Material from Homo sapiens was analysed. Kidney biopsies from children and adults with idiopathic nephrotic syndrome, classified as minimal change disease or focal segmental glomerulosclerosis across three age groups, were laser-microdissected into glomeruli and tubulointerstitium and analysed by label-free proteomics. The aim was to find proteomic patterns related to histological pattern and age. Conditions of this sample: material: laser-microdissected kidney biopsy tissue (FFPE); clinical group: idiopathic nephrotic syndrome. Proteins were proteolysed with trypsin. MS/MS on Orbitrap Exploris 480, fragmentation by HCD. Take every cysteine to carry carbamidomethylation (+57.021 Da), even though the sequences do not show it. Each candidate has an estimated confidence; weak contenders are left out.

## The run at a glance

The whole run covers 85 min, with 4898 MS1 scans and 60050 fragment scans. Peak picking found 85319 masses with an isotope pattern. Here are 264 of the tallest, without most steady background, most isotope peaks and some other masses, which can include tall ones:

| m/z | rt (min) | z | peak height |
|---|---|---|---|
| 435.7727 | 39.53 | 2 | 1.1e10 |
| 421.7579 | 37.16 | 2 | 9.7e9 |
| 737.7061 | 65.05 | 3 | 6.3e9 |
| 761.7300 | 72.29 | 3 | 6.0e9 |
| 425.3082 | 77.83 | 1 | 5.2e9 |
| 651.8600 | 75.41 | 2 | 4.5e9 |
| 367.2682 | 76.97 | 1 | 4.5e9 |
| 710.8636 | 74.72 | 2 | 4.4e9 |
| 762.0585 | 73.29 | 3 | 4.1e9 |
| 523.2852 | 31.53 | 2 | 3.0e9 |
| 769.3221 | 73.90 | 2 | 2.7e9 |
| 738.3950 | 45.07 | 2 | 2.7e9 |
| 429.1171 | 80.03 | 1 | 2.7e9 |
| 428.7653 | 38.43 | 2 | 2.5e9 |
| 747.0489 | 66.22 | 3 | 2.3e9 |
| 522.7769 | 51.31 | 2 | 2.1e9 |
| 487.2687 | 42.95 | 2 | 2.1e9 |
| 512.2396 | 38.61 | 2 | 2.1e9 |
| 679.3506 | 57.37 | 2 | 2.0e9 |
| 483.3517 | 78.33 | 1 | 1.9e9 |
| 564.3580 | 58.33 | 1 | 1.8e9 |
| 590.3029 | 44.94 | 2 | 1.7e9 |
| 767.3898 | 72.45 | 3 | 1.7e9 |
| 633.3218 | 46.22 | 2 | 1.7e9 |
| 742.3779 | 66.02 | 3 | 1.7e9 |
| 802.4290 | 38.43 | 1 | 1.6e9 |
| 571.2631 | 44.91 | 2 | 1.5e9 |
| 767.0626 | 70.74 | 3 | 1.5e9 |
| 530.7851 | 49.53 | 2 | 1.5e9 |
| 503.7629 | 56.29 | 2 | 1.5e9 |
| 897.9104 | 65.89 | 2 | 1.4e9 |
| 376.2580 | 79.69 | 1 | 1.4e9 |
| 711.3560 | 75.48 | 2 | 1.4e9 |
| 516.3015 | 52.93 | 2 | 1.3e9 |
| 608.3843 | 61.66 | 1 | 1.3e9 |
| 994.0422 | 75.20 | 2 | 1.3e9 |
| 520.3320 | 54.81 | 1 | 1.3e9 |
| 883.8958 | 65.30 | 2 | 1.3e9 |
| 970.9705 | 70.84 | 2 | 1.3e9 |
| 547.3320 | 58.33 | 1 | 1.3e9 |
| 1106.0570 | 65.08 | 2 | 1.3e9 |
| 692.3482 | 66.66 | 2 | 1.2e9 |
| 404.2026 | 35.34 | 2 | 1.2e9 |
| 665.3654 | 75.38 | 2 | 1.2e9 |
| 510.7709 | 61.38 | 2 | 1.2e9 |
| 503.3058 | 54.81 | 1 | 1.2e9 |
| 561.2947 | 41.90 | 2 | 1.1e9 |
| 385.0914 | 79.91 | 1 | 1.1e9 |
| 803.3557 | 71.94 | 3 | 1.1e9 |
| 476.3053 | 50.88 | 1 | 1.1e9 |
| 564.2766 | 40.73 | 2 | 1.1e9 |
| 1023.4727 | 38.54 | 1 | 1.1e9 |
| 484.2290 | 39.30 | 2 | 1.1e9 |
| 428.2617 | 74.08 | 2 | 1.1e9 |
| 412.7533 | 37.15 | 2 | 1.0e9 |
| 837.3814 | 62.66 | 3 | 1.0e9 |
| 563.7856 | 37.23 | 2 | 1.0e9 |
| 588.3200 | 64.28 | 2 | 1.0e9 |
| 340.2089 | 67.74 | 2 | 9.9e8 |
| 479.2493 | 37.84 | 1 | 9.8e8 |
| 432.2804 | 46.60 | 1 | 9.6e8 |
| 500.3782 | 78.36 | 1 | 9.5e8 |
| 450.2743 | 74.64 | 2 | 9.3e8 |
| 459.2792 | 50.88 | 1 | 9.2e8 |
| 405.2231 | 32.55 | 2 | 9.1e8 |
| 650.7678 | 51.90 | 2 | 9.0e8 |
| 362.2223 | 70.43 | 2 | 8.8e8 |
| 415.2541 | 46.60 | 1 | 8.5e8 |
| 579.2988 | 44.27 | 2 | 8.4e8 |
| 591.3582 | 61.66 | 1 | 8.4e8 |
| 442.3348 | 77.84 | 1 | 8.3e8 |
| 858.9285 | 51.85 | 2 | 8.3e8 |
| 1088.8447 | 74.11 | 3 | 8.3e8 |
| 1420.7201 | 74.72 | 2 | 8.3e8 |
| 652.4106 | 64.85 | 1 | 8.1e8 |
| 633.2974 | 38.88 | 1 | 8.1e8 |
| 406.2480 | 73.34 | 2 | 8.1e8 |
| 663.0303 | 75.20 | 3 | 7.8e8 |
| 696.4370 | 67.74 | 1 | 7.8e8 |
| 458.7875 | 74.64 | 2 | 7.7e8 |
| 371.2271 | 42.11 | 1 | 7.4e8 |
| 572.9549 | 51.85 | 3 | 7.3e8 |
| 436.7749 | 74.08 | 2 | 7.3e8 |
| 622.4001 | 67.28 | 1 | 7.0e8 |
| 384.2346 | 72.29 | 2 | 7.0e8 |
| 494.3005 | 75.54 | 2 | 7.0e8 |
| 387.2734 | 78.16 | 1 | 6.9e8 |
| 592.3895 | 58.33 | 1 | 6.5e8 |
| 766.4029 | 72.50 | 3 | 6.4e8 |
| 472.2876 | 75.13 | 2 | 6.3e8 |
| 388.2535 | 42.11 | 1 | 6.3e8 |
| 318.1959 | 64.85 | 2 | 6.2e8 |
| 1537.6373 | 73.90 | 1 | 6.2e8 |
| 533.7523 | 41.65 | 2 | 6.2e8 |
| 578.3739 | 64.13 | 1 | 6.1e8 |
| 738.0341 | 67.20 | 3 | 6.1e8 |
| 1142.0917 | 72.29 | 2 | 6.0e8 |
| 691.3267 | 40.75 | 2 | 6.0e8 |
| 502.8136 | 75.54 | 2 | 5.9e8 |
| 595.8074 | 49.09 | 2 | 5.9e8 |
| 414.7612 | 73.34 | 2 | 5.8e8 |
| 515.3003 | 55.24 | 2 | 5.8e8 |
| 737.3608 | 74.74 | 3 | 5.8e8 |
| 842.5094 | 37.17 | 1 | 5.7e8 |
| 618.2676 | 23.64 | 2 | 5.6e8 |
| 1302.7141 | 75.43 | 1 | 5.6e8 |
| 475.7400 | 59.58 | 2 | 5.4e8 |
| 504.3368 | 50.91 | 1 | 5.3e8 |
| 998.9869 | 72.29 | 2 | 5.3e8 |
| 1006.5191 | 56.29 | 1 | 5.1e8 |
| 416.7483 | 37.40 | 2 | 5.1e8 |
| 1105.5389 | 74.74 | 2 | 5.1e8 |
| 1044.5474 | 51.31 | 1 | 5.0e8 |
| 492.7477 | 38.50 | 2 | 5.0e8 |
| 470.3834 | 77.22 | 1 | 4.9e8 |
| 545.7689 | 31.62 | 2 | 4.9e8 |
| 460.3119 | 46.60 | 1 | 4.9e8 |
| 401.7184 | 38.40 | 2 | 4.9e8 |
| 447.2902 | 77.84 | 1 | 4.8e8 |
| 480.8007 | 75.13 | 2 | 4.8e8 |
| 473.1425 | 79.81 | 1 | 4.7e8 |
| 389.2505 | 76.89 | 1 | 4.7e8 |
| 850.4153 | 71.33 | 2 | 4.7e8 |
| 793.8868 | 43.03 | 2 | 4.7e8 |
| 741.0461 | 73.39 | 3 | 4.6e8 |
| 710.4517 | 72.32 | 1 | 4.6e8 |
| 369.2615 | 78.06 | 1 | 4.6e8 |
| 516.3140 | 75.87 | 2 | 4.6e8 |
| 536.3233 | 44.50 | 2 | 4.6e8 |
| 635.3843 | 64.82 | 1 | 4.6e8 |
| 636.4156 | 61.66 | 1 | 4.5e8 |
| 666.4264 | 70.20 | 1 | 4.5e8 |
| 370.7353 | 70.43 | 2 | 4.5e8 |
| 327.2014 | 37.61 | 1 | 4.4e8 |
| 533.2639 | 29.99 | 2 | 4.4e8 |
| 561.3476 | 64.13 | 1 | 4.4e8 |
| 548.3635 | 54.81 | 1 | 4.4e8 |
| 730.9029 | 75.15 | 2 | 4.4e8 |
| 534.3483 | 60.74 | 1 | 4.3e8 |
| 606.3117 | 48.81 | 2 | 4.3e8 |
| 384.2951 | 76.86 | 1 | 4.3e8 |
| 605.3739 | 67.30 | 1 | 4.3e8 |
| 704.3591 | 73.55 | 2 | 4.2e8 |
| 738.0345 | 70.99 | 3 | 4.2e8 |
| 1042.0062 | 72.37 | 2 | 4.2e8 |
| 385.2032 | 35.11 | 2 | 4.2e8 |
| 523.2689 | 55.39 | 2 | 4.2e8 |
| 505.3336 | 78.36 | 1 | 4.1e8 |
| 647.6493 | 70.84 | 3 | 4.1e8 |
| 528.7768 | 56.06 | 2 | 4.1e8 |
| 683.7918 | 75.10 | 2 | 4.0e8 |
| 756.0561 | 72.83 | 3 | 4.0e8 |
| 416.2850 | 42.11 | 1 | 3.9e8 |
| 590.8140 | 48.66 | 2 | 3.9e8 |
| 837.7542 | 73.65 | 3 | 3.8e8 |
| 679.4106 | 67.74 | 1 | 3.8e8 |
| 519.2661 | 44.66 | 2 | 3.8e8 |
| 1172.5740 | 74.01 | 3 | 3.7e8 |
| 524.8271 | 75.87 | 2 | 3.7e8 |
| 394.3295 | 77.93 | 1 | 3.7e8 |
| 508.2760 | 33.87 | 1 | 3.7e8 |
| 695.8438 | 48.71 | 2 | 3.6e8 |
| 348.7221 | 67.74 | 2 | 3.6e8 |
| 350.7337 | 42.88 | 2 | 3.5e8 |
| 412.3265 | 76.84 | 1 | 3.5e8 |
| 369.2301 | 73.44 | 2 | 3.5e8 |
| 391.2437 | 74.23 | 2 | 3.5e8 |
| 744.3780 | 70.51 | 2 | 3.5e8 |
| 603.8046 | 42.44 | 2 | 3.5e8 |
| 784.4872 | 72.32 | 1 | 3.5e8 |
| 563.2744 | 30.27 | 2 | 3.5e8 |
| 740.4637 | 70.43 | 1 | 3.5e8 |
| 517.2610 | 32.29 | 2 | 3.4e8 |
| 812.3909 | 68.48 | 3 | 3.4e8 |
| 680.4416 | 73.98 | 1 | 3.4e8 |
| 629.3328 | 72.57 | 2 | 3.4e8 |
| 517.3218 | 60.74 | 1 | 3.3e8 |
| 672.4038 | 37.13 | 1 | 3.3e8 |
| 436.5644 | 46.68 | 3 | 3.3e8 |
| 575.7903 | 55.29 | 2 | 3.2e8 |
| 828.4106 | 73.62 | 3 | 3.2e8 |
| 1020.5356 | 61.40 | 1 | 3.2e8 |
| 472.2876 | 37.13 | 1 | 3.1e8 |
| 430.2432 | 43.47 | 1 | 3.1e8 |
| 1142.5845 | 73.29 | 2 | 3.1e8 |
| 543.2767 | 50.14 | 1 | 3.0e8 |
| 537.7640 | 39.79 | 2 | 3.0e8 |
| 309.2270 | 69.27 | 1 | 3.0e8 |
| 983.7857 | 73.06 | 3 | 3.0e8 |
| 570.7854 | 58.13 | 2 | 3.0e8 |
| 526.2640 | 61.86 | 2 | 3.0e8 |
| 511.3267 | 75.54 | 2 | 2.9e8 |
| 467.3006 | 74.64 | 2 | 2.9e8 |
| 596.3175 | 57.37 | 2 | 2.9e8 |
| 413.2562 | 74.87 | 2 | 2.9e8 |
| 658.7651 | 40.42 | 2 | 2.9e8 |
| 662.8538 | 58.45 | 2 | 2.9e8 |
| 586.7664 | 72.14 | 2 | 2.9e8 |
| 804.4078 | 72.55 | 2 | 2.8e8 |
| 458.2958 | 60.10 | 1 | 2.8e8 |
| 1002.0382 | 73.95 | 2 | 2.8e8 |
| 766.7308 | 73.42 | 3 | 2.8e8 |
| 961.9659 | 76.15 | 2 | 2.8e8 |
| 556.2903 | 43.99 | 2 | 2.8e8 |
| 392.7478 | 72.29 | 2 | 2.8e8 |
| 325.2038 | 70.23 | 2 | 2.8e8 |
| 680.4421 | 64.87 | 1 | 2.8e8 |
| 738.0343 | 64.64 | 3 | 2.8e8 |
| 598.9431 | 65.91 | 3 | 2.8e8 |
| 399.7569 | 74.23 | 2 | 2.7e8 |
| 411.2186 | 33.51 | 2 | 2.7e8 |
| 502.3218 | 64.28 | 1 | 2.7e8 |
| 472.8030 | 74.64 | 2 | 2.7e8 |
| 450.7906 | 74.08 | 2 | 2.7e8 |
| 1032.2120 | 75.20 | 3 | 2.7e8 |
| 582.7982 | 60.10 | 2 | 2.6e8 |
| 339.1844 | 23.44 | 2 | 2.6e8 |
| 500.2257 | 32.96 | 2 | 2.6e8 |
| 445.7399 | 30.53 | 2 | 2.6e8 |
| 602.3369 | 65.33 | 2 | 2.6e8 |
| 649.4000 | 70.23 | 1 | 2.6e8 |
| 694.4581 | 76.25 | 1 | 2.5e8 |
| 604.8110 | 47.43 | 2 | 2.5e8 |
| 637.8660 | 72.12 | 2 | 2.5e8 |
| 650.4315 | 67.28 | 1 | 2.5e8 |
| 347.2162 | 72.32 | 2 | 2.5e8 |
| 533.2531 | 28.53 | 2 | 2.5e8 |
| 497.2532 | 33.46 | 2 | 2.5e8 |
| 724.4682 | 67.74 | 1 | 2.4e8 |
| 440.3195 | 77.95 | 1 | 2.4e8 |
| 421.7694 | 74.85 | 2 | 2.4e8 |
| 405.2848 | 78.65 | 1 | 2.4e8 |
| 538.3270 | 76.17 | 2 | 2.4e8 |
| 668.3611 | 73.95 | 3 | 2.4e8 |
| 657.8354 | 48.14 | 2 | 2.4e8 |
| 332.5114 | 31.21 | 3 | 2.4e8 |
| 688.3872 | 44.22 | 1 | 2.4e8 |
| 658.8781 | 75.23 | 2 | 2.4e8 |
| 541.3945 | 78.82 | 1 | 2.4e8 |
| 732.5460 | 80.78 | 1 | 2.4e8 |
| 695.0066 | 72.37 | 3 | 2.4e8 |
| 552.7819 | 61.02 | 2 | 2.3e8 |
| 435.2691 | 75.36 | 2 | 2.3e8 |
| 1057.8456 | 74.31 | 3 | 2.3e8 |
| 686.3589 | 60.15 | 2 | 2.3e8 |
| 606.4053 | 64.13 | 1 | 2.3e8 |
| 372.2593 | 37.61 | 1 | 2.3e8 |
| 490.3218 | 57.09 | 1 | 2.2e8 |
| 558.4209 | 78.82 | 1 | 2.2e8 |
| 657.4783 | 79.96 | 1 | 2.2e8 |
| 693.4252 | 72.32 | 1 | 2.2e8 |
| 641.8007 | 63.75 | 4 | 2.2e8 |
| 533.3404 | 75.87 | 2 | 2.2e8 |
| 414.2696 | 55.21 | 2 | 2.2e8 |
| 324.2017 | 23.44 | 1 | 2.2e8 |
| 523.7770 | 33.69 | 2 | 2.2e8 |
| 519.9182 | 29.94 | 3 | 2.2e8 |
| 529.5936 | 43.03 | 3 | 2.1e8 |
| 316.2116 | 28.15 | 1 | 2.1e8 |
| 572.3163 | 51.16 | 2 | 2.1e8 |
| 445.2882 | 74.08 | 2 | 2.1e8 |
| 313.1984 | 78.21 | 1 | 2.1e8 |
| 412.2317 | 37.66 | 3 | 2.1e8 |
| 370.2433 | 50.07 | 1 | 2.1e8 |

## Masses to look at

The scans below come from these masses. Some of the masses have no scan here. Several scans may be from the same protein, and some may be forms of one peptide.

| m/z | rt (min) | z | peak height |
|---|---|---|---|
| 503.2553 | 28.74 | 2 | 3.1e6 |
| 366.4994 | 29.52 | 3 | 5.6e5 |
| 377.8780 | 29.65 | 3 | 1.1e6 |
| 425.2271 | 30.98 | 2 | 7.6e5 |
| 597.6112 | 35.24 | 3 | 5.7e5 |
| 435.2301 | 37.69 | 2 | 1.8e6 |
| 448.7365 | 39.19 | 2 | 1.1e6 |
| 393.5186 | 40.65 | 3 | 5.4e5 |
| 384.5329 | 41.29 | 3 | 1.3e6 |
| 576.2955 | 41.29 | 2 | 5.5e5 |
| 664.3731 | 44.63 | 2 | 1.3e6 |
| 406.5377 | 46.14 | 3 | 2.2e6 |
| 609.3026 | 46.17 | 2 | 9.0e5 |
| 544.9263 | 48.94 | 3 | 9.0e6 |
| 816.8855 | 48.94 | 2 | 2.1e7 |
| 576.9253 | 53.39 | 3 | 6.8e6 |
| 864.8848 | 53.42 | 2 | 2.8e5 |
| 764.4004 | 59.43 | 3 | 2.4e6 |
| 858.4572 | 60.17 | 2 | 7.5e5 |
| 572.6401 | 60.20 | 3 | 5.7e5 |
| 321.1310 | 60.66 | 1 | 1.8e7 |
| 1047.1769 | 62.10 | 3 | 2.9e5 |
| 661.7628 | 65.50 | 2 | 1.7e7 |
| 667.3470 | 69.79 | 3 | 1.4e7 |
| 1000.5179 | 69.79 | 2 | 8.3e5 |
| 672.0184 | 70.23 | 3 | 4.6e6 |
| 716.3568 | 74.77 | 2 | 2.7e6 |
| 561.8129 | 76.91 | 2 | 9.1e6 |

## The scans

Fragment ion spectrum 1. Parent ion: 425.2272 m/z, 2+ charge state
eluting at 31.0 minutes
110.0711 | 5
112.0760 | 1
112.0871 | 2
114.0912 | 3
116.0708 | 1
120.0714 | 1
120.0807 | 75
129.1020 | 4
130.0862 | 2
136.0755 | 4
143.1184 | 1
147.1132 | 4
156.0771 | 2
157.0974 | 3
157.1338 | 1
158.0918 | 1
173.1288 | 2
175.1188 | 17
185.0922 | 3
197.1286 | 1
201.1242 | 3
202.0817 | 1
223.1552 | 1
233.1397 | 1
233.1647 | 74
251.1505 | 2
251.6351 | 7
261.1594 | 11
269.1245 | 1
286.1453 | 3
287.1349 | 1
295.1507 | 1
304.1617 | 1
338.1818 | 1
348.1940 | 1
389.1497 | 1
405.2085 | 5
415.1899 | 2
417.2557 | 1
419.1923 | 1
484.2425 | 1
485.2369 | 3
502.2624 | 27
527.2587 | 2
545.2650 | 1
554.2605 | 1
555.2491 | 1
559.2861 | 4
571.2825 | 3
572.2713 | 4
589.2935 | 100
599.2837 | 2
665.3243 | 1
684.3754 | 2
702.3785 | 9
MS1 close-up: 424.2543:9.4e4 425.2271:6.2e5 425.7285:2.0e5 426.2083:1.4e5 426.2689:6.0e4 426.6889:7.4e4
Best match: FISPTER (99%)
Peaks accounted for:
immonium R-NH3	112.0871
immonium F	120.0807
internal SP-CO	157.0974
y1-NH3	158.0918
internal IS-CO	173.1288
y1	175.1188
internal SP	185.0922
internal IS	201.1242
a2	233.1647
y4^2+	251.6351
b2	261.1594
y2-NH3	287.1349
y5^2+	295.1507
y2	304.1617
b3	348.1940
y3	405.2085
y4-NH3	485.2369
y4	502.2624
y5-H2O	571.2825
y5-NH3	572.2713
y5	589.2935
y6	702.3785

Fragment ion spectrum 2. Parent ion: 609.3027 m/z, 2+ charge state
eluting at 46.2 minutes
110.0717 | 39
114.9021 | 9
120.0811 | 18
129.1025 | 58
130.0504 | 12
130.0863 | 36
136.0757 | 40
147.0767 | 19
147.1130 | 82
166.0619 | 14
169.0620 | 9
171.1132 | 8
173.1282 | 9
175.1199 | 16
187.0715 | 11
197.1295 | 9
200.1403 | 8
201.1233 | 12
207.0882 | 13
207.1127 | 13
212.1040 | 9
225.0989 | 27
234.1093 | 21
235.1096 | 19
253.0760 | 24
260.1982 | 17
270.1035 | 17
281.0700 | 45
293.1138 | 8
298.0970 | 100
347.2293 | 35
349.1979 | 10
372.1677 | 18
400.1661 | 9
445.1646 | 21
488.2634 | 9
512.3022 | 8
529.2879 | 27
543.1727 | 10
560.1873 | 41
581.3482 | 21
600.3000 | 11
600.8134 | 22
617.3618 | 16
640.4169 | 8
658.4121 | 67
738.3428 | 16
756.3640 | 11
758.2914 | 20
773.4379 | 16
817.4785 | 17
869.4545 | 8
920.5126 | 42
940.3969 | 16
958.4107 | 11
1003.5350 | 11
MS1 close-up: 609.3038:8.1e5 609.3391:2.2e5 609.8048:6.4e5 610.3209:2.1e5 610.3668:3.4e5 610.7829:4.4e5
Best match: CHFDPTISLK (99%)
Peaks accounted for:
immonium H	110.0717
immonium F	120.0811
y1-H2O	129.1025
y1-NH3	130.0863
y1	147.1130
internal IS-CO	173.1282
internal IS	201.1233
y2	260.1982
a2	270.1035
b2	298.0970
y3	347.2293
b3	445.1646
y9^2+	529.2879
b4	560.1873
parent-H2O^2+	600.3000
y6	658.4121
b6	758.2914
y7	773.4379
y8	920.5126
b8-H2O	940.3969
b8	958.4107

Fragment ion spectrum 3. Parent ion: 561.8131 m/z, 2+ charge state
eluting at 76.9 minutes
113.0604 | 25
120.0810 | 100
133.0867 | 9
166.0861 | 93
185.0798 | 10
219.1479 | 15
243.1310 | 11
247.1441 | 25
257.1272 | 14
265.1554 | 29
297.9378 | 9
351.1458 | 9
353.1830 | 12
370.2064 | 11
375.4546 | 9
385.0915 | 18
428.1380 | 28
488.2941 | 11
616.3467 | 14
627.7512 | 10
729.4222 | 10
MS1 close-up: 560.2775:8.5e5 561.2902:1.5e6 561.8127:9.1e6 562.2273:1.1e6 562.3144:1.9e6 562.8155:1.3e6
Best match: VFLQQLEVF (99%)
Peaks accounted for:
immonium F	120.0810
y1	166.0861
a2	219.1479
b2	247.1441
internal QQ	257.1272
y2	265.1554
internal LQQ	370.2064
b4	488.2941
b5	616.3467
b6	729.4222

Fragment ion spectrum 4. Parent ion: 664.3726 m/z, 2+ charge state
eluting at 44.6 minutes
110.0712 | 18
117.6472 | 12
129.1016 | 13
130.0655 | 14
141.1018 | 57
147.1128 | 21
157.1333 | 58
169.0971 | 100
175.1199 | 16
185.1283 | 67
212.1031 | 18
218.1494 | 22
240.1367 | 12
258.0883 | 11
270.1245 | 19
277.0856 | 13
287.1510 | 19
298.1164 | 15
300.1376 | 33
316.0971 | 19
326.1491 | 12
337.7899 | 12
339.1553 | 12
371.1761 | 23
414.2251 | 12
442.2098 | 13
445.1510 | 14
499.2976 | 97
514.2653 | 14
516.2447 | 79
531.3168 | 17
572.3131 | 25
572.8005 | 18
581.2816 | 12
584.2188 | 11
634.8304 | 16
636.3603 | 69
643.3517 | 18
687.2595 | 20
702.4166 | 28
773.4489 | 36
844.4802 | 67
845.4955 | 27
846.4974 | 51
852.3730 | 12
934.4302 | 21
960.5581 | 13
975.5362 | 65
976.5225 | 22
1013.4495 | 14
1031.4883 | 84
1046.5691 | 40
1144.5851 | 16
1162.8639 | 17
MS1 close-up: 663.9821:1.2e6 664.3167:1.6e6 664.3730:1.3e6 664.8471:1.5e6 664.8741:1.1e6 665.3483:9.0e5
Best match: IAPAMAAGNTVIAK (99%)
Peaks accounted for:
y1-H2O	129.1016
y1	147.1128
a2	157.1333
b2	185.1283
y2	218.1494
internal PAM	300.1376
internal APAM	371.1761
internal PAMAA	442.2098
y12^2+	572.3131
y7	702.4166
y8	773.4489
y9	844.4802
y10	975.5362
y11	1046.5691

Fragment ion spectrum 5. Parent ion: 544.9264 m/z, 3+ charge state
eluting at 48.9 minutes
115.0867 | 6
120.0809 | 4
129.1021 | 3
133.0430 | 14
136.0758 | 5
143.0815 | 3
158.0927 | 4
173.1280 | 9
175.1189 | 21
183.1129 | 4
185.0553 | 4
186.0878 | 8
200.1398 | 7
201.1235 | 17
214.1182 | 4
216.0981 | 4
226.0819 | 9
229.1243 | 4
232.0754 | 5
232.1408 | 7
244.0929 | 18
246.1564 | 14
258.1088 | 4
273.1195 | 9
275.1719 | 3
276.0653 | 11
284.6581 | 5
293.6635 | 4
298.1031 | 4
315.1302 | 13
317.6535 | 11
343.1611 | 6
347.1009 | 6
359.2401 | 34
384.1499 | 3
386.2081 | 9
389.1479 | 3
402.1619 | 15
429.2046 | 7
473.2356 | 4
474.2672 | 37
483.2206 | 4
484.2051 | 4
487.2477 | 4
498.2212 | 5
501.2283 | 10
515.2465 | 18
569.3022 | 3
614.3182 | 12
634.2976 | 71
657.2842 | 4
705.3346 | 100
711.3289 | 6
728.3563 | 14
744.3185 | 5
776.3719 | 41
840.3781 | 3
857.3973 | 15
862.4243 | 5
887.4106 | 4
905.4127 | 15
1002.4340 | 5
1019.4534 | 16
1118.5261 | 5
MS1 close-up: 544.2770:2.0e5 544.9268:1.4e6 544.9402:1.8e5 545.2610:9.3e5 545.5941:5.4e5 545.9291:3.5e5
Best match: ISGQEVNEAACDIAR (99%)
Peaks accounted for:
internal AA-CO	115.0867
immonium C(cam)	133.0430
internal AA	143.0815
y1-NH3	158.0927
a2	173.1280
y1	175.1189
b2-H2O	183.1129
internal GQ	186.0878
b2	201.1235
internal VN	214.1182
internal NE-CO	216.0981
internal NE-H2O	226.0819
y4-NH3^2+	229.1243
internal AC	232.0754
internal NE	244.0929
y2	246.1564
internal QE	258.1088
internal SGQ	273.1195
internal CD	276.0653
internal GQE	315.1302
y5^2+	317.6535
internal EVN	343.1611
internal ACD	347.1009
y3	359.2401
internal CDI	389.1479
internal SGQE	402.1619
y4	474.2672
a5	487.2477
b5-NH3	498.2212
y9-H2O^2+	501.2283
b5	515.2465
b6	614.3182
y5	634.2976
y6	705.3346
b7-NH3	711.3289
b7	728.3563
y7	776.3719
b8-NH3	840.3781
b8	857.3973
y8-H2O	887.4106
y8	905.4127
y9-NH3	1002.4340
y9	1019.4534
y10	1118.5261

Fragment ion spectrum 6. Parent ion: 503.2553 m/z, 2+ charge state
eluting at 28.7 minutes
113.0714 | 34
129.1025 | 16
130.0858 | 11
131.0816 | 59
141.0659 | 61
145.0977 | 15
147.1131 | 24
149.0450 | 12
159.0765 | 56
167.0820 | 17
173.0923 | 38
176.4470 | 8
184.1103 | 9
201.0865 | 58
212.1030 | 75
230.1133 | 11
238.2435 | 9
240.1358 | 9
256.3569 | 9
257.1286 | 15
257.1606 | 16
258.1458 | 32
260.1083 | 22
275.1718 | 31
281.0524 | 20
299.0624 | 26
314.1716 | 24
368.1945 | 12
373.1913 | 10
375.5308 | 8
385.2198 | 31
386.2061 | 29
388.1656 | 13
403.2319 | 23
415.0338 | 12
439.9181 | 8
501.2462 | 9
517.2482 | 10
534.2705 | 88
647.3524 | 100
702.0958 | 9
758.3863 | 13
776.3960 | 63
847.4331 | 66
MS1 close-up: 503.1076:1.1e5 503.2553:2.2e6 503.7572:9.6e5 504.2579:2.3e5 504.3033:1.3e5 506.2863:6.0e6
Best match: GTAELMQQK (99%)
Peaks accounted for:
y1-H2O	129.1025
y1-NH3	130.0858
a2	131.0816
b2-H2O	141.0659
internal TA-CO	145.0977
y1	147.1131
b2	159.0765
internal TA	173.0923
internal AE	201.0865
b3-H2O	212.1030
b3	230.1133
y2-H2O	257.1606
y2-NH3	258.1458
internal MQ	260.1083
y2	275.1718
internal AEL	314.1716
internal LMQ	373.1913
y3-H2O	385.2198
y3-NH3	386.2061
internal MQQ	388.1656
y3	403.2319
internal LMQQ	501.2462
y4-NH3	517.2482
y4	534.2705
y5	647.3524
y6-H2O	758.3863
y6	776.3960
y7	847.4331

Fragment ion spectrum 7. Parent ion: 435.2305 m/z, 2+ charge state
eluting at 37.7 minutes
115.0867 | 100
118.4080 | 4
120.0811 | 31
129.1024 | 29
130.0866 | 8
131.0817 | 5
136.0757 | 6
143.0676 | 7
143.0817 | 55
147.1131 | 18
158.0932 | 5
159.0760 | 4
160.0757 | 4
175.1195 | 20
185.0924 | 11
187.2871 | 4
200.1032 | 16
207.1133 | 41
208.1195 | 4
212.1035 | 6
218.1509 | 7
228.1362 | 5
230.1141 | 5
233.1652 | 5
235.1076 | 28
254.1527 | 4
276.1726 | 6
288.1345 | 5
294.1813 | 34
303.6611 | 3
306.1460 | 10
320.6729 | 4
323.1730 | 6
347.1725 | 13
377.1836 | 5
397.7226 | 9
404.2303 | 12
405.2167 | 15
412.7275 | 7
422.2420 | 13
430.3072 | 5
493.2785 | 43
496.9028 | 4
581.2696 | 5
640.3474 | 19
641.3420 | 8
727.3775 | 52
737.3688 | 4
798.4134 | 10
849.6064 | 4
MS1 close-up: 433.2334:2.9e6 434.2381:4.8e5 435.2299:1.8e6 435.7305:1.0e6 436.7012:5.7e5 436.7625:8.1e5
Best match: AASFAQFK (99%)
Peaks accounted for:
a2	115.0867
immonium F	120.0811
y1-H2O	129.1024
y1-NH3	130.0866
internal AS-CO	131.0817
b2	143.0817
y1	147.1131
internal AS	159.0760
internal AQ	200.1032
internal SF-CO	207.1133
b3-H2O	212.1035
b3	230.1141
internal SF	235.1076
y2-H2O	276.1726
internal ASF-H2O	288.1345
y2	294.1813
internal ASF	306.1460
y5^2+	320.6729
internal FAQ	347.1725
b4	377.1836
y3-H2O	404.2303
y3-NH3	405.2167
y3	422.2420
y4	493.2785
y5	640.3474
y6	727.3775
y7	798.4134

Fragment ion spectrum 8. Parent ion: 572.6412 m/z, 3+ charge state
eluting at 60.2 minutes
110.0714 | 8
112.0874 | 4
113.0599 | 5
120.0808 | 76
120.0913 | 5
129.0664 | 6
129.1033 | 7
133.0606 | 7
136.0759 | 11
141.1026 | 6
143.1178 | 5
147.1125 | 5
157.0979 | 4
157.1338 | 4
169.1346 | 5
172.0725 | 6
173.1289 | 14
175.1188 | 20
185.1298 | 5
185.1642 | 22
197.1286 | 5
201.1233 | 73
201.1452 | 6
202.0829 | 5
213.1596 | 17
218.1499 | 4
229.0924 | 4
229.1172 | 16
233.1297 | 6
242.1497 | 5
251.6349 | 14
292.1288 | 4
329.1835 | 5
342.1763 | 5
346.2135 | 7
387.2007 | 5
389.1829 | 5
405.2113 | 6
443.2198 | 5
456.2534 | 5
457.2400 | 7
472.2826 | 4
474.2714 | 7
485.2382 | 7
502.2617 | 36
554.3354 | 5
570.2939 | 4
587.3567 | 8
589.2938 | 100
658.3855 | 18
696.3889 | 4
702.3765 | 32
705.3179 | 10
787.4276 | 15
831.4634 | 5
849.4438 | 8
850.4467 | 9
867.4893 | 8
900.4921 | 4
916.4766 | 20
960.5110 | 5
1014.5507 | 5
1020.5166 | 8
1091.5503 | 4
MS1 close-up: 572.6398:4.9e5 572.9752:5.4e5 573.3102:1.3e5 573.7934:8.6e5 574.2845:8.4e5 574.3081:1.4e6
Compared with scan 1, the neutral mass is about 866.46 Da heavier. Recurring here: scan 1's y1, y3, y4, y4^2+, y5 and y6.
Best match: IVINNAAGNFISPTER (99%)
Peaks accounted for:
immonium R-NH3	112.0874
immonium F	120.0808
internal AG	129.0664
internal GN	172.0725
internal IS-CO	173.1289
y1	175.1188
a2	185.1642
internal IS	201.1233
b2	213.1596
internal NN	229.0924
y4^2+	251.6349
internal INN	342.1763
y3-H2O	387.2007
y3	405.2113
y4-NH3	485.2382
y4	502.2617
b5	554.3354
y5	589.2938
y6	702.3765
y7	849.4438
b9-NH3	850.4467
b10	1014.5507
y9	1020.5166
y10	1091.5503

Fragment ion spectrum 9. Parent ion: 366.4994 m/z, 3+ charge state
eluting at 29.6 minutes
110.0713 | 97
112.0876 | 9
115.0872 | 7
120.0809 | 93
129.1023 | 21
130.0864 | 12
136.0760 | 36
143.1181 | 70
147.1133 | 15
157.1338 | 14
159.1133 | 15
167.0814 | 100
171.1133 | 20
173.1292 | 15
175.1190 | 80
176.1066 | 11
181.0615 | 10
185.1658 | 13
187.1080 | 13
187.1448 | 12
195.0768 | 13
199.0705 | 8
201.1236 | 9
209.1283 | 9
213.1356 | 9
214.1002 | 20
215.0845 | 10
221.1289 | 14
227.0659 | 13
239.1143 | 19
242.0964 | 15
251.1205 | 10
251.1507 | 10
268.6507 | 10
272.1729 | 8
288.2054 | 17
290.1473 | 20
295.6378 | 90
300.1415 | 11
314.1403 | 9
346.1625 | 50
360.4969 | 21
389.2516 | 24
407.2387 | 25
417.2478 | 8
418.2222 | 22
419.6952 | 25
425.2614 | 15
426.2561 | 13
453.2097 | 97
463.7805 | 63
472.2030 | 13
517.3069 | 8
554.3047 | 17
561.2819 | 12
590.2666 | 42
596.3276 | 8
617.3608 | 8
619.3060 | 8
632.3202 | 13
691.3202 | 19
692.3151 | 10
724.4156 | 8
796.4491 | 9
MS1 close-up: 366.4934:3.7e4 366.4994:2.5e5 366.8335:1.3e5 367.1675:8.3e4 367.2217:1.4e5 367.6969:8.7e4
Best match: QMFTHYDR (99%)
Peaks accounted for:
immonium H	110.0713
immonium R-NH3	112.0876
immonium F	120.0809
immonium Y	136.0760
y1	175.1190
internal TH	239.1143
b2-H2O	242.0964
y2	290.1473
y4^2+	295.6378
b5-H2O^2+	314.1403
y5^2+	346.1625
parent-H2O^3+	360.4969
y6^2+	419.6952
y3	453.2097
y4	590.2666
y5	691.3202

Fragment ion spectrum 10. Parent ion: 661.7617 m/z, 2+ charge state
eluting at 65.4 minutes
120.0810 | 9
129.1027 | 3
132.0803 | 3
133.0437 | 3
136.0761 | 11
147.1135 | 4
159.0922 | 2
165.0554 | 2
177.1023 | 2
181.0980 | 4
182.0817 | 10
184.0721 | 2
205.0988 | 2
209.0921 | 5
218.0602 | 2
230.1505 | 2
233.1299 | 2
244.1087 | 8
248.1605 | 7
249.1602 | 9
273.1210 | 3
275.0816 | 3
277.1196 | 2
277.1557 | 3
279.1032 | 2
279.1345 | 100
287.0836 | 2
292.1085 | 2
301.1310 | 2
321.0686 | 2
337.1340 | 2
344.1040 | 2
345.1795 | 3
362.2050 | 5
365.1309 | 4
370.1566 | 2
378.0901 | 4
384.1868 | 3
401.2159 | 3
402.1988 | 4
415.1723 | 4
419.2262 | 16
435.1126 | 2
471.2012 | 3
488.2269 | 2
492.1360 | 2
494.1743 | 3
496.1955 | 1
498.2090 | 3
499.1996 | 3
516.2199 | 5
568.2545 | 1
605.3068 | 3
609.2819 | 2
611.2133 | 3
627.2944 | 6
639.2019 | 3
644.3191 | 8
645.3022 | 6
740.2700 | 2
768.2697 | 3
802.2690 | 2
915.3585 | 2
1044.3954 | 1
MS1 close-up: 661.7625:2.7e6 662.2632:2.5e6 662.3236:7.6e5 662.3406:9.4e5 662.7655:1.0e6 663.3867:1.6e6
Best match: YIGGCCGFEPY (99%)
Peaks accounted for:
immonium F	120.0810
immonium C(cam)	133.0437
immonium Y	136.0761
internal GF-CO	177.1023
y1	182.0817
internal GF	205.0988
internal GC	218.0602
a2	249.1602
internal GGC	275.0816
internal FE	277.1196
b2	277.1557
y2	279.1345
internal CC	321.0686
internal CGF	365.1309
internal GCC	378.0901
internal GGCC	435.1126
internal CGFE	494.1743
b8	915.3585
b9	1044.3954

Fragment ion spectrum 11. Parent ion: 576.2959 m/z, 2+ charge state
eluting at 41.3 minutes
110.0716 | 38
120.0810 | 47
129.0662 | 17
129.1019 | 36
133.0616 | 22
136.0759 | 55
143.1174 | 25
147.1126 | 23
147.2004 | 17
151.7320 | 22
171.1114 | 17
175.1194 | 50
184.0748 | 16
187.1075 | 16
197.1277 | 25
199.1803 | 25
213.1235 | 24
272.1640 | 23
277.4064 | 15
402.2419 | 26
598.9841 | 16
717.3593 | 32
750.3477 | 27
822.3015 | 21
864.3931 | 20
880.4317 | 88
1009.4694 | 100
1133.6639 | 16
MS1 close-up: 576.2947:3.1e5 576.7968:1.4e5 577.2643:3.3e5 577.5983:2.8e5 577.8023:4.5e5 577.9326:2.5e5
Best match: K[+14.0157]EYWENLR (90%)
Peaks accounted for:
immonium Y	136.0759
y1	175.1194
b2	272.1640
y3	402.2419
y5	717.3593
b5	750.3477
b6	864.3931
y6	880.4317
y7	1009.4694

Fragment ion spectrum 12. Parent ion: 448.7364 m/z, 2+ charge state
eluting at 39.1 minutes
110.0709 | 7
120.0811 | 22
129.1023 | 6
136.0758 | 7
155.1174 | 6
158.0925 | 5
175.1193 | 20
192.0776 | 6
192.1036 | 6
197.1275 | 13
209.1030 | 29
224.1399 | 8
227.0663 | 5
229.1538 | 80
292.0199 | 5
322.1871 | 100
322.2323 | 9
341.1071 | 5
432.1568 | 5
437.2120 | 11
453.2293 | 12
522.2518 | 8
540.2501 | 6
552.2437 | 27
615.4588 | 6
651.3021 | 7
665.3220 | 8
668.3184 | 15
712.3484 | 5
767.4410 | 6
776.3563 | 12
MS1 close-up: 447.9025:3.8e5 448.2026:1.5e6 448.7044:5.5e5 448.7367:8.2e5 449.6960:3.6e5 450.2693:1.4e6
Best match: AHLMSQPL (98%)
Peaks accounted for:
immonium H	110.0709
b2	209.1030
y2	229.1538
b3	322.1871
b4	453.2293
b5-H2O	522.2518
b6	668.3184

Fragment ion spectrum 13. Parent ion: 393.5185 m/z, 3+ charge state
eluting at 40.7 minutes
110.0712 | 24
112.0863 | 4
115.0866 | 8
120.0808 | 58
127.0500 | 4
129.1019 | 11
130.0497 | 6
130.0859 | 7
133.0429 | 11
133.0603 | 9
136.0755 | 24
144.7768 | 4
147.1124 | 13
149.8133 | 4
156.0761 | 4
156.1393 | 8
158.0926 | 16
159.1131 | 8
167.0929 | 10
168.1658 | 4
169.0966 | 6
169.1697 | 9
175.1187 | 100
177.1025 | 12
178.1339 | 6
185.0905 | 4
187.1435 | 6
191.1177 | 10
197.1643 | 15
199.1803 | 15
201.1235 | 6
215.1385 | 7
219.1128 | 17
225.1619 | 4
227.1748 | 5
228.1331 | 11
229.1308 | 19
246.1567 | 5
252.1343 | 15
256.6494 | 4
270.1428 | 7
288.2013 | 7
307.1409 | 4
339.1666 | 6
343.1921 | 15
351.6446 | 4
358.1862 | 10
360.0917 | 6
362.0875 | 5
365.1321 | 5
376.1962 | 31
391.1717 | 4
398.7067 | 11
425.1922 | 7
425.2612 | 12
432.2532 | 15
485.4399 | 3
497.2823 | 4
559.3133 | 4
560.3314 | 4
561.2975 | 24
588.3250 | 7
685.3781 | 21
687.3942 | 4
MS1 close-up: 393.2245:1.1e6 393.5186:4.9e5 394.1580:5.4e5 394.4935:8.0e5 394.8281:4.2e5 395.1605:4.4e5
Best match: CGFEPYHIR (99%)
Peaks accounted for:
immonium H	110.0712
immonium R-NH3	112.0863
immonium F	120.0808
a1	133.0429
immonium Y	136.0755
y1-NH3	158.0926
y1	175.1187
y2	288.2013
y5^2+	343.1921
y6-H2O^2+	398.7067
y3	425.2612
y4	588.3250
y5	685.3781

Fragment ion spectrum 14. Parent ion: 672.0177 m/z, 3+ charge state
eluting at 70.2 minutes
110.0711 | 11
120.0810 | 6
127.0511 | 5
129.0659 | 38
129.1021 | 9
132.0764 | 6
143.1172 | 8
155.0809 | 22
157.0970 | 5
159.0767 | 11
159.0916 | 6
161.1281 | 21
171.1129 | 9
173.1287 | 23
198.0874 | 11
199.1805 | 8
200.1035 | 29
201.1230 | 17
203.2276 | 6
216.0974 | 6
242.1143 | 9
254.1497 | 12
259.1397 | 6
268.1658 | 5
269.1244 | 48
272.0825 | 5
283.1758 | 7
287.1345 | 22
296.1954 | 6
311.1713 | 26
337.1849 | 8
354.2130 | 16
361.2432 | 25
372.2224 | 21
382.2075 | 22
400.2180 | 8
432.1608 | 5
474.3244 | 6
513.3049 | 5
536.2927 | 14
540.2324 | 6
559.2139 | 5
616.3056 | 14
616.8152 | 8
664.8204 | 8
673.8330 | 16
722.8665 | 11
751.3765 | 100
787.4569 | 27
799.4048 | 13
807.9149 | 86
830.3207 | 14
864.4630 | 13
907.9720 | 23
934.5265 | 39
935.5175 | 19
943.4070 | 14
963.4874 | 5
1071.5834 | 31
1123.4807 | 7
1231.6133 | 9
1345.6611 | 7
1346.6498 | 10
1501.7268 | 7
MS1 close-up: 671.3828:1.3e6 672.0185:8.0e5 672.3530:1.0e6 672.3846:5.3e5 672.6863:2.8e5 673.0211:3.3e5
Best match: none found

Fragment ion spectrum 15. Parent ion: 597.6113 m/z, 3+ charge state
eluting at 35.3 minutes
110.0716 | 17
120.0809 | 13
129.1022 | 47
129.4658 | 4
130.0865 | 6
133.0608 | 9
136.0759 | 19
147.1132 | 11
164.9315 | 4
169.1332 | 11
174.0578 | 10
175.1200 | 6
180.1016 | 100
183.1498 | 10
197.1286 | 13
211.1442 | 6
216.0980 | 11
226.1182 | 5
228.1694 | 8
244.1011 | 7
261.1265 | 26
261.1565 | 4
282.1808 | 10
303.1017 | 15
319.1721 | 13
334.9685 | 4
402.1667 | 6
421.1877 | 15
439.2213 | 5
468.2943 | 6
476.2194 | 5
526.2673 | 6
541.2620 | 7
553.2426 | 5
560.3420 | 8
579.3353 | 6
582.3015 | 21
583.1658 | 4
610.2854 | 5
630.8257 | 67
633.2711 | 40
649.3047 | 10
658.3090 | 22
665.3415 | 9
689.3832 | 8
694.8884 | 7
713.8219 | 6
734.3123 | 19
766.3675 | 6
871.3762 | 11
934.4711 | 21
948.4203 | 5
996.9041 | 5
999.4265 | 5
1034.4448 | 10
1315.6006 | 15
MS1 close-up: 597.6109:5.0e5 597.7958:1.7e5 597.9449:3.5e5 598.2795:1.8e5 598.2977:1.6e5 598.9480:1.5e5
Best match: LM[+15.9949]SQPLAYHTPDCNK (99%)
Peaks accounted for:
immonium H	110.0716
y1-H2O	129.1022
y1-NH3	130.0865
immonium Y	136.0759
y1	147.1132
b2-CH4SO	197.1286
b2	261.1265
y2	261.1565
internal PLA	282.1808
y3	421.1877
b4	476.2194
y9^2+	553.2426
internal PLAYH	582.3015
y5	633.2711
y11-H2O^2+	649.3047
y11^2+	658.3090
y12-NH3^2+	713.8219
y6	734.3123
y7	871.3762
y8	1034.4448
y11	1315.6006

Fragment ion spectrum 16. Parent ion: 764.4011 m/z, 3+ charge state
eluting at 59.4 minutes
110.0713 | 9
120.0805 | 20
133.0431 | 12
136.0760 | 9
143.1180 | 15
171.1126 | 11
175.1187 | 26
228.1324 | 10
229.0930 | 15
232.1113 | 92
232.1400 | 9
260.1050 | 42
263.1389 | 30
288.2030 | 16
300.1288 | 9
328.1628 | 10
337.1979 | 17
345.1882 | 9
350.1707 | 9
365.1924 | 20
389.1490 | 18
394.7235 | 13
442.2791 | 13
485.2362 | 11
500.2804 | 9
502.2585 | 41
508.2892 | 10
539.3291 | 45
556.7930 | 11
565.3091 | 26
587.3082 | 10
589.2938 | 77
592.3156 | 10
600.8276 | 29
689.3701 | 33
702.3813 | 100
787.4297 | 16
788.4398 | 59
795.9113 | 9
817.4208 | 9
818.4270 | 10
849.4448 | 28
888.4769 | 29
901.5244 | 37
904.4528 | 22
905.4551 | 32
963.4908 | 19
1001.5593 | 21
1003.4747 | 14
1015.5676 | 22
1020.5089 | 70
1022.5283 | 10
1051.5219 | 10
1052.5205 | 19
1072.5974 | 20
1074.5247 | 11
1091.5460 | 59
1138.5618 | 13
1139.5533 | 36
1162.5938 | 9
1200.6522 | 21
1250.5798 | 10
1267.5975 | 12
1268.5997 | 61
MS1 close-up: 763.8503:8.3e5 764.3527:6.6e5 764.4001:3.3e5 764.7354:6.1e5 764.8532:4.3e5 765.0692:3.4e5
Against scan 8, the neutral mass is about 575.28 Da heavier. The peaks in common include scan 8's y1, y4, y5, y6, y7, y9 and y10. Moved by the same mass: scan 8's b2 to 788.4398 (b8 here).
Best match: VAGHPNIVINNAAGNFISPTER (99%)
Peaks accounted for:
immonium H	110.0713
immonium F	120.0805
a2	143.1180
b2	171.1126
y1	175.1187
b3	228.1324
internal NN	229.0930
internal NNA	300.1288
a4	337.1979
b7^2+	345.1882
b4	365.1924
b8^2+	394.7235
y4-NH3	485.2362
y4	502.2585
b10^2+	508.2892
b11-NH3^2+	556.7930
b11^2+	565.3091
y5	589.2938
b12-NH3^2+	592.3156
b12^2+	600.8276
b7	689.3701
y6	702.3813
b8	788.4398
y7	849.4448
b9	901.5244
y8	963.4908
y9-NH3	1003.4747
b10	1015.5676
y9	1020.5089
y10-NH3	1074.5247
y10	1091.5460
y11	1162.5938
b12	1200.6522

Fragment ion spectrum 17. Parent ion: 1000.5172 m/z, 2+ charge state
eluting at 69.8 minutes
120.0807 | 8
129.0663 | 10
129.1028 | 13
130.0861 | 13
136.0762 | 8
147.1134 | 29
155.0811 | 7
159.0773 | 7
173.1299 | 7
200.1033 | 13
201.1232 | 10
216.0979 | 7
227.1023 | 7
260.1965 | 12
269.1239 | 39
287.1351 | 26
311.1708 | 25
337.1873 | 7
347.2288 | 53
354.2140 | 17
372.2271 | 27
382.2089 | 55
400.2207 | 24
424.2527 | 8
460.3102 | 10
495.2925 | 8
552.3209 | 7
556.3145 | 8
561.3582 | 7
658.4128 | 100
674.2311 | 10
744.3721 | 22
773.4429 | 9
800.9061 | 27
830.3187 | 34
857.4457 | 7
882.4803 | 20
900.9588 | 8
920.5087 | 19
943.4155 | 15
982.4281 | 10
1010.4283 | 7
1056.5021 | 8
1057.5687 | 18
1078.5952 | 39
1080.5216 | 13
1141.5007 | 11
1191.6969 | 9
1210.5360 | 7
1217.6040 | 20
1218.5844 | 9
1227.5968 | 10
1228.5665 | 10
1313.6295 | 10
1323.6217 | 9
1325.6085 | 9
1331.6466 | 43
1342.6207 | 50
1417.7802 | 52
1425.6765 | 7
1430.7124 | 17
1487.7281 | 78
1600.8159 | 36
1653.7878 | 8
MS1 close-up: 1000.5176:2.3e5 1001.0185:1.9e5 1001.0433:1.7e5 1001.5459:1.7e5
Against scan 2, the neutral mass is about 782.43 Da heavier. Recurring here: scan 2's y1, y2, y3, y6, y7 and y8. Shifted by that mass: scan 2's b2 to 1080.5216 (b11 here), b3 to 1227.5968 (b12 here), b4 to 1342.6207 (b13 here).
Best match: AGASIIGVNCHFDPTISLK (99%)
Peaks accounted for:
immonium F	120.0807
b2	129.0663
y1-H2O	129.1028
y1-NH3	130.0861
y1	147.1134
internal AS	159.0773
internal SI-CO	173.1299
b3	200.1033
internal SI	201.1232
internal GAS	216.0979
y2	260.1965
b4-H2O	269.1239
b4	287.1351
y3	347.2288
a5	372.2271
b5-H2O	382.2089
b5	400.2207
y4	460.3102
b6-H2O	495.2925
b7-H2O	552.3209
y5	561.3582
y6	658.4128
y13^2+	744.3721
y7	773.4429
y14^2+	800.9061
y15^2+	857.4457
y16^2+	900.9588
y8	920.5087
y9	1057.5687
b11	1080.5216
y10	1217.6040
b12	1227.5968
y11-H2O	1313.6295
b13-NH3	1325.6085
y11	1331.6466
b13	1342.6207
y12	1430.7124
y13	1487.7281
y14	1600.8159
b16	1653.7878

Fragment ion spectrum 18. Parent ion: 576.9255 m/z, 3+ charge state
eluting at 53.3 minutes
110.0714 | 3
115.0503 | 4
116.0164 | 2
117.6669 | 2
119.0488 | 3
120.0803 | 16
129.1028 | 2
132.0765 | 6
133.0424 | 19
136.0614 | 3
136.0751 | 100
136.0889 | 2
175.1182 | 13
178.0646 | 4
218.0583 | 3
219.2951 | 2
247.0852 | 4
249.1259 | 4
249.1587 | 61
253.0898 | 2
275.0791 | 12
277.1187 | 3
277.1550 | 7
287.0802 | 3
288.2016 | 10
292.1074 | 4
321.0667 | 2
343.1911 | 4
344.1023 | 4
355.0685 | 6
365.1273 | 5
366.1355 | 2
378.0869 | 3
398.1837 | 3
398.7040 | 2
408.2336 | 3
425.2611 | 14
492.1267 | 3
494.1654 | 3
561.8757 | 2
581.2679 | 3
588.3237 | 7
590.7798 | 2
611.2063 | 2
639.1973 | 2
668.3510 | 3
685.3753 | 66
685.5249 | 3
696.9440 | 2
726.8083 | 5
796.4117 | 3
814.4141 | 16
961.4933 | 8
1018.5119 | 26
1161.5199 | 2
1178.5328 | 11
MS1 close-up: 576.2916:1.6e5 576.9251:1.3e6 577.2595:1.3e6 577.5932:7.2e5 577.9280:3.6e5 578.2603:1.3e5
Compared with scan 10, the neutral mass is about 406.25 Da heavier. Shared peaks include scan 10's b2. Shifted by that mass: that scan's y1 to 588.3237 (y4 here), y2 to 685.3753 (y5 here).
Best match: YIGGCCGFEPYHIR (99%)
Peaks accounted for:
immonium H	110.0714
internal GG	115.0503
immonium F	120.0803
immonium C(cam)	133.0424
immonium Y	136.0751
y1	175.1182
internal GC	218.0583
a2	249.1587
internal GGC	275.0791
internal FE	277.1187
b2	277.1550
y2	288.2016
internal CC	321.0667
y5^2+	343.1911
internal CGF	365.1273
internal GCC	378.0869
internal PYH	398.1837
y6-H2O^2+	398.7040
y3-NH3	408.2336
y3	425.2611
internal CGFE	494.1654
y4	588.3237
y5-NH3	668.3510
y5	685.3753
y12^2+	726.8083
y6-H2O	796.4117
y6	814.4141
y7	961.4933
y8	1018.5119
y9-NH3	1161.5199
y9	1178.5328

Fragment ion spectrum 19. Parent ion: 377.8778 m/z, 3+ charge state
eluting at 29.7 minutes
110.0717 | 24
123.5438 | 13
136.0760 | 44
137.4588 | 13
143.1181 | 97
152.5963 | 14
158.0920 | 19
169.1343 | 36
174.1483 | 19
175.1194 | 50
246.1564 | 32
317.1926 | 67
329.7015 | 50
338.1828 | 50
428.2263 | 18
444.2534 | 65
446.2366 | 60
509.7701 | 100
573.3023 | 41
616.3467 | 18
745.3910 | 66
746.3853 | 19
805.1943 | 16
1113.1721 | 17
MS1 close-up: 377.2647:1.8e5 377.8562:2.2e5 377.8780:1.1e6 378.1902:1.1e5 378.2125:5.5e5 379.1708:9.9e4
Best match: LMK[+14.0157]EGLEAAR (90%)
Peaks accounted for:
y1-NH3	158.0920
y1	175.1194
y2	246.1564
y3	317.1926
y4-H2O	428.2263
y8^2+	444.2534
y4	446.2366
y9^2+	509.7701
b5	573.3023
y6	616.3467
y7	745.3910

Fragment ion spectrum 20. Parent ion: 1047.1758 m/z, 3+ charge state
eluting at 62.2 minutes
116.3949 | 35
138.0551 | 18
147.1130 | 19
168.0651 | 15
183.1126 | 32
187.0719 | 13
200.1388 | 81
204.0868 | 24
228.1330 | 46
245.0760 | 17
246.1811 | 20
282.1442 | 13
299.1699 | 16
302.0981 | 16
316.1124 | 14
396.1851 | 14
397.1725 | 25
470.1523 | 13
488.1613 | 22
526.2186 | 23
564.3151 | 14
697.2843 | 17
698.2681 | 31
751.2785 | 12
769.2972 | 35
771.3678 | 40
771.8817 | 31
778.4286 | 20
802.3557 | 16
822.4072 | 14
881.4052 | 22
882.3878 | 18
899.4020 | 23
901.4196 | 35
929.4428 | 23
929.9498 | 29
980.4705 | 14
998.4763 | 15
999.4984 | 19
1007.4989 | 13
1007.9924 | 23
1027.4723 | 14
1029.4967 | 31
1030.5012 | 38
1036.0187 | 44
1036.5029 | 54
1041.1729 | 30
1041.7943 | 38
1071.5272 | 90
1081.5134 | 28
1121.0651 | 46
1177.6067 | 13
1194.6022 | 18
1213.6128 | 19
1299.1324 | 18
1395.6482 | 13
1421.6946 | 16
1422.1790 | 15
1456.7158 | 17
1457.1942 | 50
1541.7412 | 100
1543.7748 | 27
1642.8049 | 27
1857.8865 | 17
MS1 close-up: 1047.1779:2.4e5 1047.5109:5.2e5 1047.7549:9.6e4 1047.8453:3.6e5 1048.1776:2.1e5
Best match: QVADEGDALVAGGVSQTPSYLSCK[+14.0157]SETEVK (40%); alternatively QVADEGDALVAGGVSQTPSYLSCKSE[+14.0157]TEVK (25%); alternatively QVADEGDALVAGGVSQTPSYLSCKSETE[+14.0157]VK (25%); alternatively anything else (10%)
The peaks do not settle the modification site.
Fragments explained for the first candidate:
y1	147.1130
internal AD	187.0719
a2	200.1388
b2	228.1330
internal DE	245.0760
y2	246.1811
b3-NH3	282.1442
b3	299.1699
internal DEG	302.0981
internal ADE	316.1124
b4-H2O	396.1851
b4-NH3	397.1725
b5-NH3	526.2186
b7-H2O	697.2843
b7-NH3	698.2681
b8-NH3	769.2972
y13^2+	771.3678
b9-H2O	881.4052
b9-NH3	882.3878
b9	899.4020
y16^2+	929.4428
y16^2+ iso1	929.9498
b10-H2O	980.4705
b10	998.4763
y18^2+	1007.4989
y18^2+ iso1	1007.9924
y19-NH3^2+	1027.4723
y19^2+	1036.0187
parent-H2O^3+	1041.1729
y20^2+	1071.5272
y9	1081.5134
y21^2+	1121.0651
y22^2+	1177.6067
y10	1194.6022
y25^2+	1299.1324
y28^2+	1456.7158
y13	1541.7412
y14	1642.8049
y16	1857.8865

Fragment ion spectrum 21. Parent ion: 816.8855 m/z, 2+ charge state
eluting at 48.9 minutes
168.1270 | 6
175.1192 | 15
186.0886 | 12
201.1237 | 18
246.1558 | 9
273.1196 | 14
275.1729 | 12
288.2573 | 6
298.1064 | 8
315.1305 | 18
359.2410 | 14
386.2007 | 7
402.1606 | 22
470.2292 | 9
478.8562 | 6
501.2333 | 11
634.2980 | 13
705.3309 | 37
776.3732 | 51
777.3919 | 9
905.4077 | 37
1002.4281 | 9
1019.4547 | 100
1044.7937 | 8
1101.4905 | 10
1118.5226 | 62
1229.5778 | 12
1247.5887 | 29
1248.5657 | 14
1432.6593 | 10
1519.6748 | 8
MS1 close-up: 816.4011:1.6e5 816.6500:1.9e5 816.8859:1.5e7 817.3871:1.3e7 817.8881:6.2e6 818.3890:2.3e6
The same neutral mass as scan 5, in a different charge state and at about the same time. The peaks in common include that scan's y2, y3, y5, y6, y7, y8, y9 and y10.
Best match: ISGQEVNEAACDIAR (99%)
Peaks accounted for:
y1	175.1192
internal GQ	186.0886
b2	201.1237
y2	246.1558
internal SGQ	273.1196
internal GQE	315.1305
y3	359.2410
b4	386.2007
internal SGQE	402.1606
y9-H2O^2+	501.2333
y5	634.2980
y6	705.3309
y7	776.3732
y8	905.4077
y9-NH3	1002.4281
y9	1019.4547
y10-NH3	1101.4905
y10	1118.5226
y11-H2O	1229.5778
y11	1247.5887
y13	1432.6593
y14	1519.6748

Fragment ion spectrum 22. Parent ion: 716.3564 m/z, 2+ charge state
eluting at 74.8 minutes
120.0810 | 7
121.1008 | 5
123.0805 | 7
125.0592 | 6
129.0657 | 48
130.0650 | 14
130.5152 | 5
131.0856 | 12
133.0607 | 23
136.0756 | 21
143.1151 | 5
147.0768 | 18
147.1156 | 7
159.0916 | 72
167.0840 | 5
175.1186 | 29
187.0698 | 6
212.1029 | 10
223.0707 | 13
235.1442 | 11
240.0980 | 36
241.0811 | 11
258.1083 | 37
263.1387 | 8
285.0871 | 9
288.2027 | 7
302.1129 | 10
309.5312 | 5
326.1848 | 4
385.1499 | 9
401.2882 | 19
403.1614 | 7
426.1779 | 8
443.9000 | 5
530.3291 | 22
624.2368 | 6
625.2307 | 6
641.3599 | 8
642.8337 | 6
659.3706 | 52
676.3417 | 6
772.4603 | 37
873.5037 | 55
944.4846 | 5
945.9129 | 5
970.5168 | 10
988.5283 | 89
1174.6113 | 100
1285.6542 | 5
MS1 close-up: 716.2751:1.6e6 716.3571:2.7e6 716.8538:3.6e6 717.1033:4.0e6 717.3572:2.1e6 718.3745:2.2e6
Best match: EQWDTIEELIR (99%)
Peaks accounted for:
immonium W	159.0916
y1	175.1186
b2-H2O	240.0980
b2-NH3	241.0811
b2	258.1083
y2	288.2027
internal WD	302.1129
internal WDT-H2O	385.1499
y3	401.2882
internal WDT	403.1614
b3-H2O	426.1779
y4	530.3291
y5-H2O	641.3599
y10-H2O^2+	642.8337
y5	659.3706
y6	772.4603
y7	873.5037
y8-H2O	970.5168
y8	988.5283
y9	1174.6113

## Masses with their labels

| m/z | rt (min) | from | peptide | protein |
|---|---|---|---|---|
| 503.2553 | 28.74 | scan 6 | GTAELMQQK | BHMT |
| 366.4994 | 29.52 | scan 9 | QMFTHYDR | CLTC |
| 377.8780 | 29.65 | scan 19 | LMK[+14.0157]EGLEAAR | BHMT |
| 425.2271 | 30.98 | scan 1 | FISPTER | DECR1 |
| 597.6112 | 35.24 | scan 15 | LM[+15.9949]SQPLAYHTPDCNK | BHMT |
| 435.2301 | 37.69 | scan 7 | AASFAQFK | CLTC |
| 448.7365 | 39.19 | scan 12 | AHLMSQPL | BHMT |
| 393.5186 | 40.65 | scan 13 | CGFEPYHIR | BHMT (or a close relative) |
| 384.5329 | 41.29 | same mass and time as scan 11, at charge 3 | K[+14.0157]EYWENLR | BHMT |
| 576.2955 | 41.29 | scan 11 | K[+14.0157]EYWENLR | BHMT |
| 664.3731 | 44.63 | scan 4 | IAPAMAAGNTVIAK | ALDH8A1 |
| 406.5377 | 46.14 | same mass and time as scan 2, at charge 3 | CHFDPTISLK | BHMT |
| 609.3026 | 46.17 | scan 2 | CHFDPTISLK | BHMT |
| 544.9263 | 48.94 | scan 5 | ISGQEVNEAACDIAR | BHMT |
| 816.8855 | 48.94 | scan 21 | ISGQEVNEAACDIAR | BHMT |
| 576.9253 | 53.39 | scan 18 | YIGGCCGFEPYHIR | BHMT (or a close relative) |
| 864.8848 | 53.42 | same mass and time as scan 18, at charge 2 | YIGGCCGFEPYHIR | BHMT (or a close relative) |
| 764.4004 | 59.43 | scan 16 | VAGHPNIVINNAAGNFISPTER | DECR1 |
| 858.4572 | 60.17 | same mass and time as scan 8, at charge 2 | IVINNAAGNFISPTER | DECR1 |
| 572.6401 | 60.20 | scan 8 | IVINNAAGNFISPTER | DECR1 |
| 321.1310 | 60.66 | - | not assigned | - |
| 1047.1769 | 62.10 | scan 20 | QVADEGDALVAGGVSQTPSYLSCK[+14.0157]SETEVK (site uncertain) | BHMT |
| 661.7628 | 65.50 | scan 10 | YIGGCCGFEPY | BHMT (or a close relative) |
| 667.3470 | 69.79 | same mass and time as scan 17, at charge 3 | AGASIIGVNCHFDPTISLK | BHMT |
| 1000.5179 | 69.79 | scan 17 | AGASIIGVNCHFDPTISLK | BHMT |
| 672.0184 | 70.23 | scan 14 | not assigned | - |
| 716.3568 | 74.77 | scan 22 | EQWDTIEELIR | DECR1 |
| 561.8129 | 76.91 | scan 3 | VFLQQLEVF | BHMT |

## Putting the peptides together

- Scans 1, 8, 16 and 22: 4 peptides of 2,4-dienoyl-CoA reductase [(3E)-enoyl-CoA-producing], mitochondrial (DECR1, Q16698). These scans cover residues 134-155 and 320-330 of its 335 residues.
- Scans 2, 3, 5, 6, 10, 11, 12, 13, 15, 17, 18, 19, 20 and 21: 13 peptides of Betaine--homocysteine S-methyltransferase 1 (BHMT, Q93088). These scans cover residues 94-138, 140-148, 208-226, 230-239, 242-258, 295-308, 349-356 and 378-386 of its 406 residues. 3 of the peptides could also come from a close relative.
- Scans 7 and 9: 2 peptides of Clathrin heavy chain 1 (CLTC, Q00610). These scans cover residues 198-205 and 603-610 of its 1675 residues.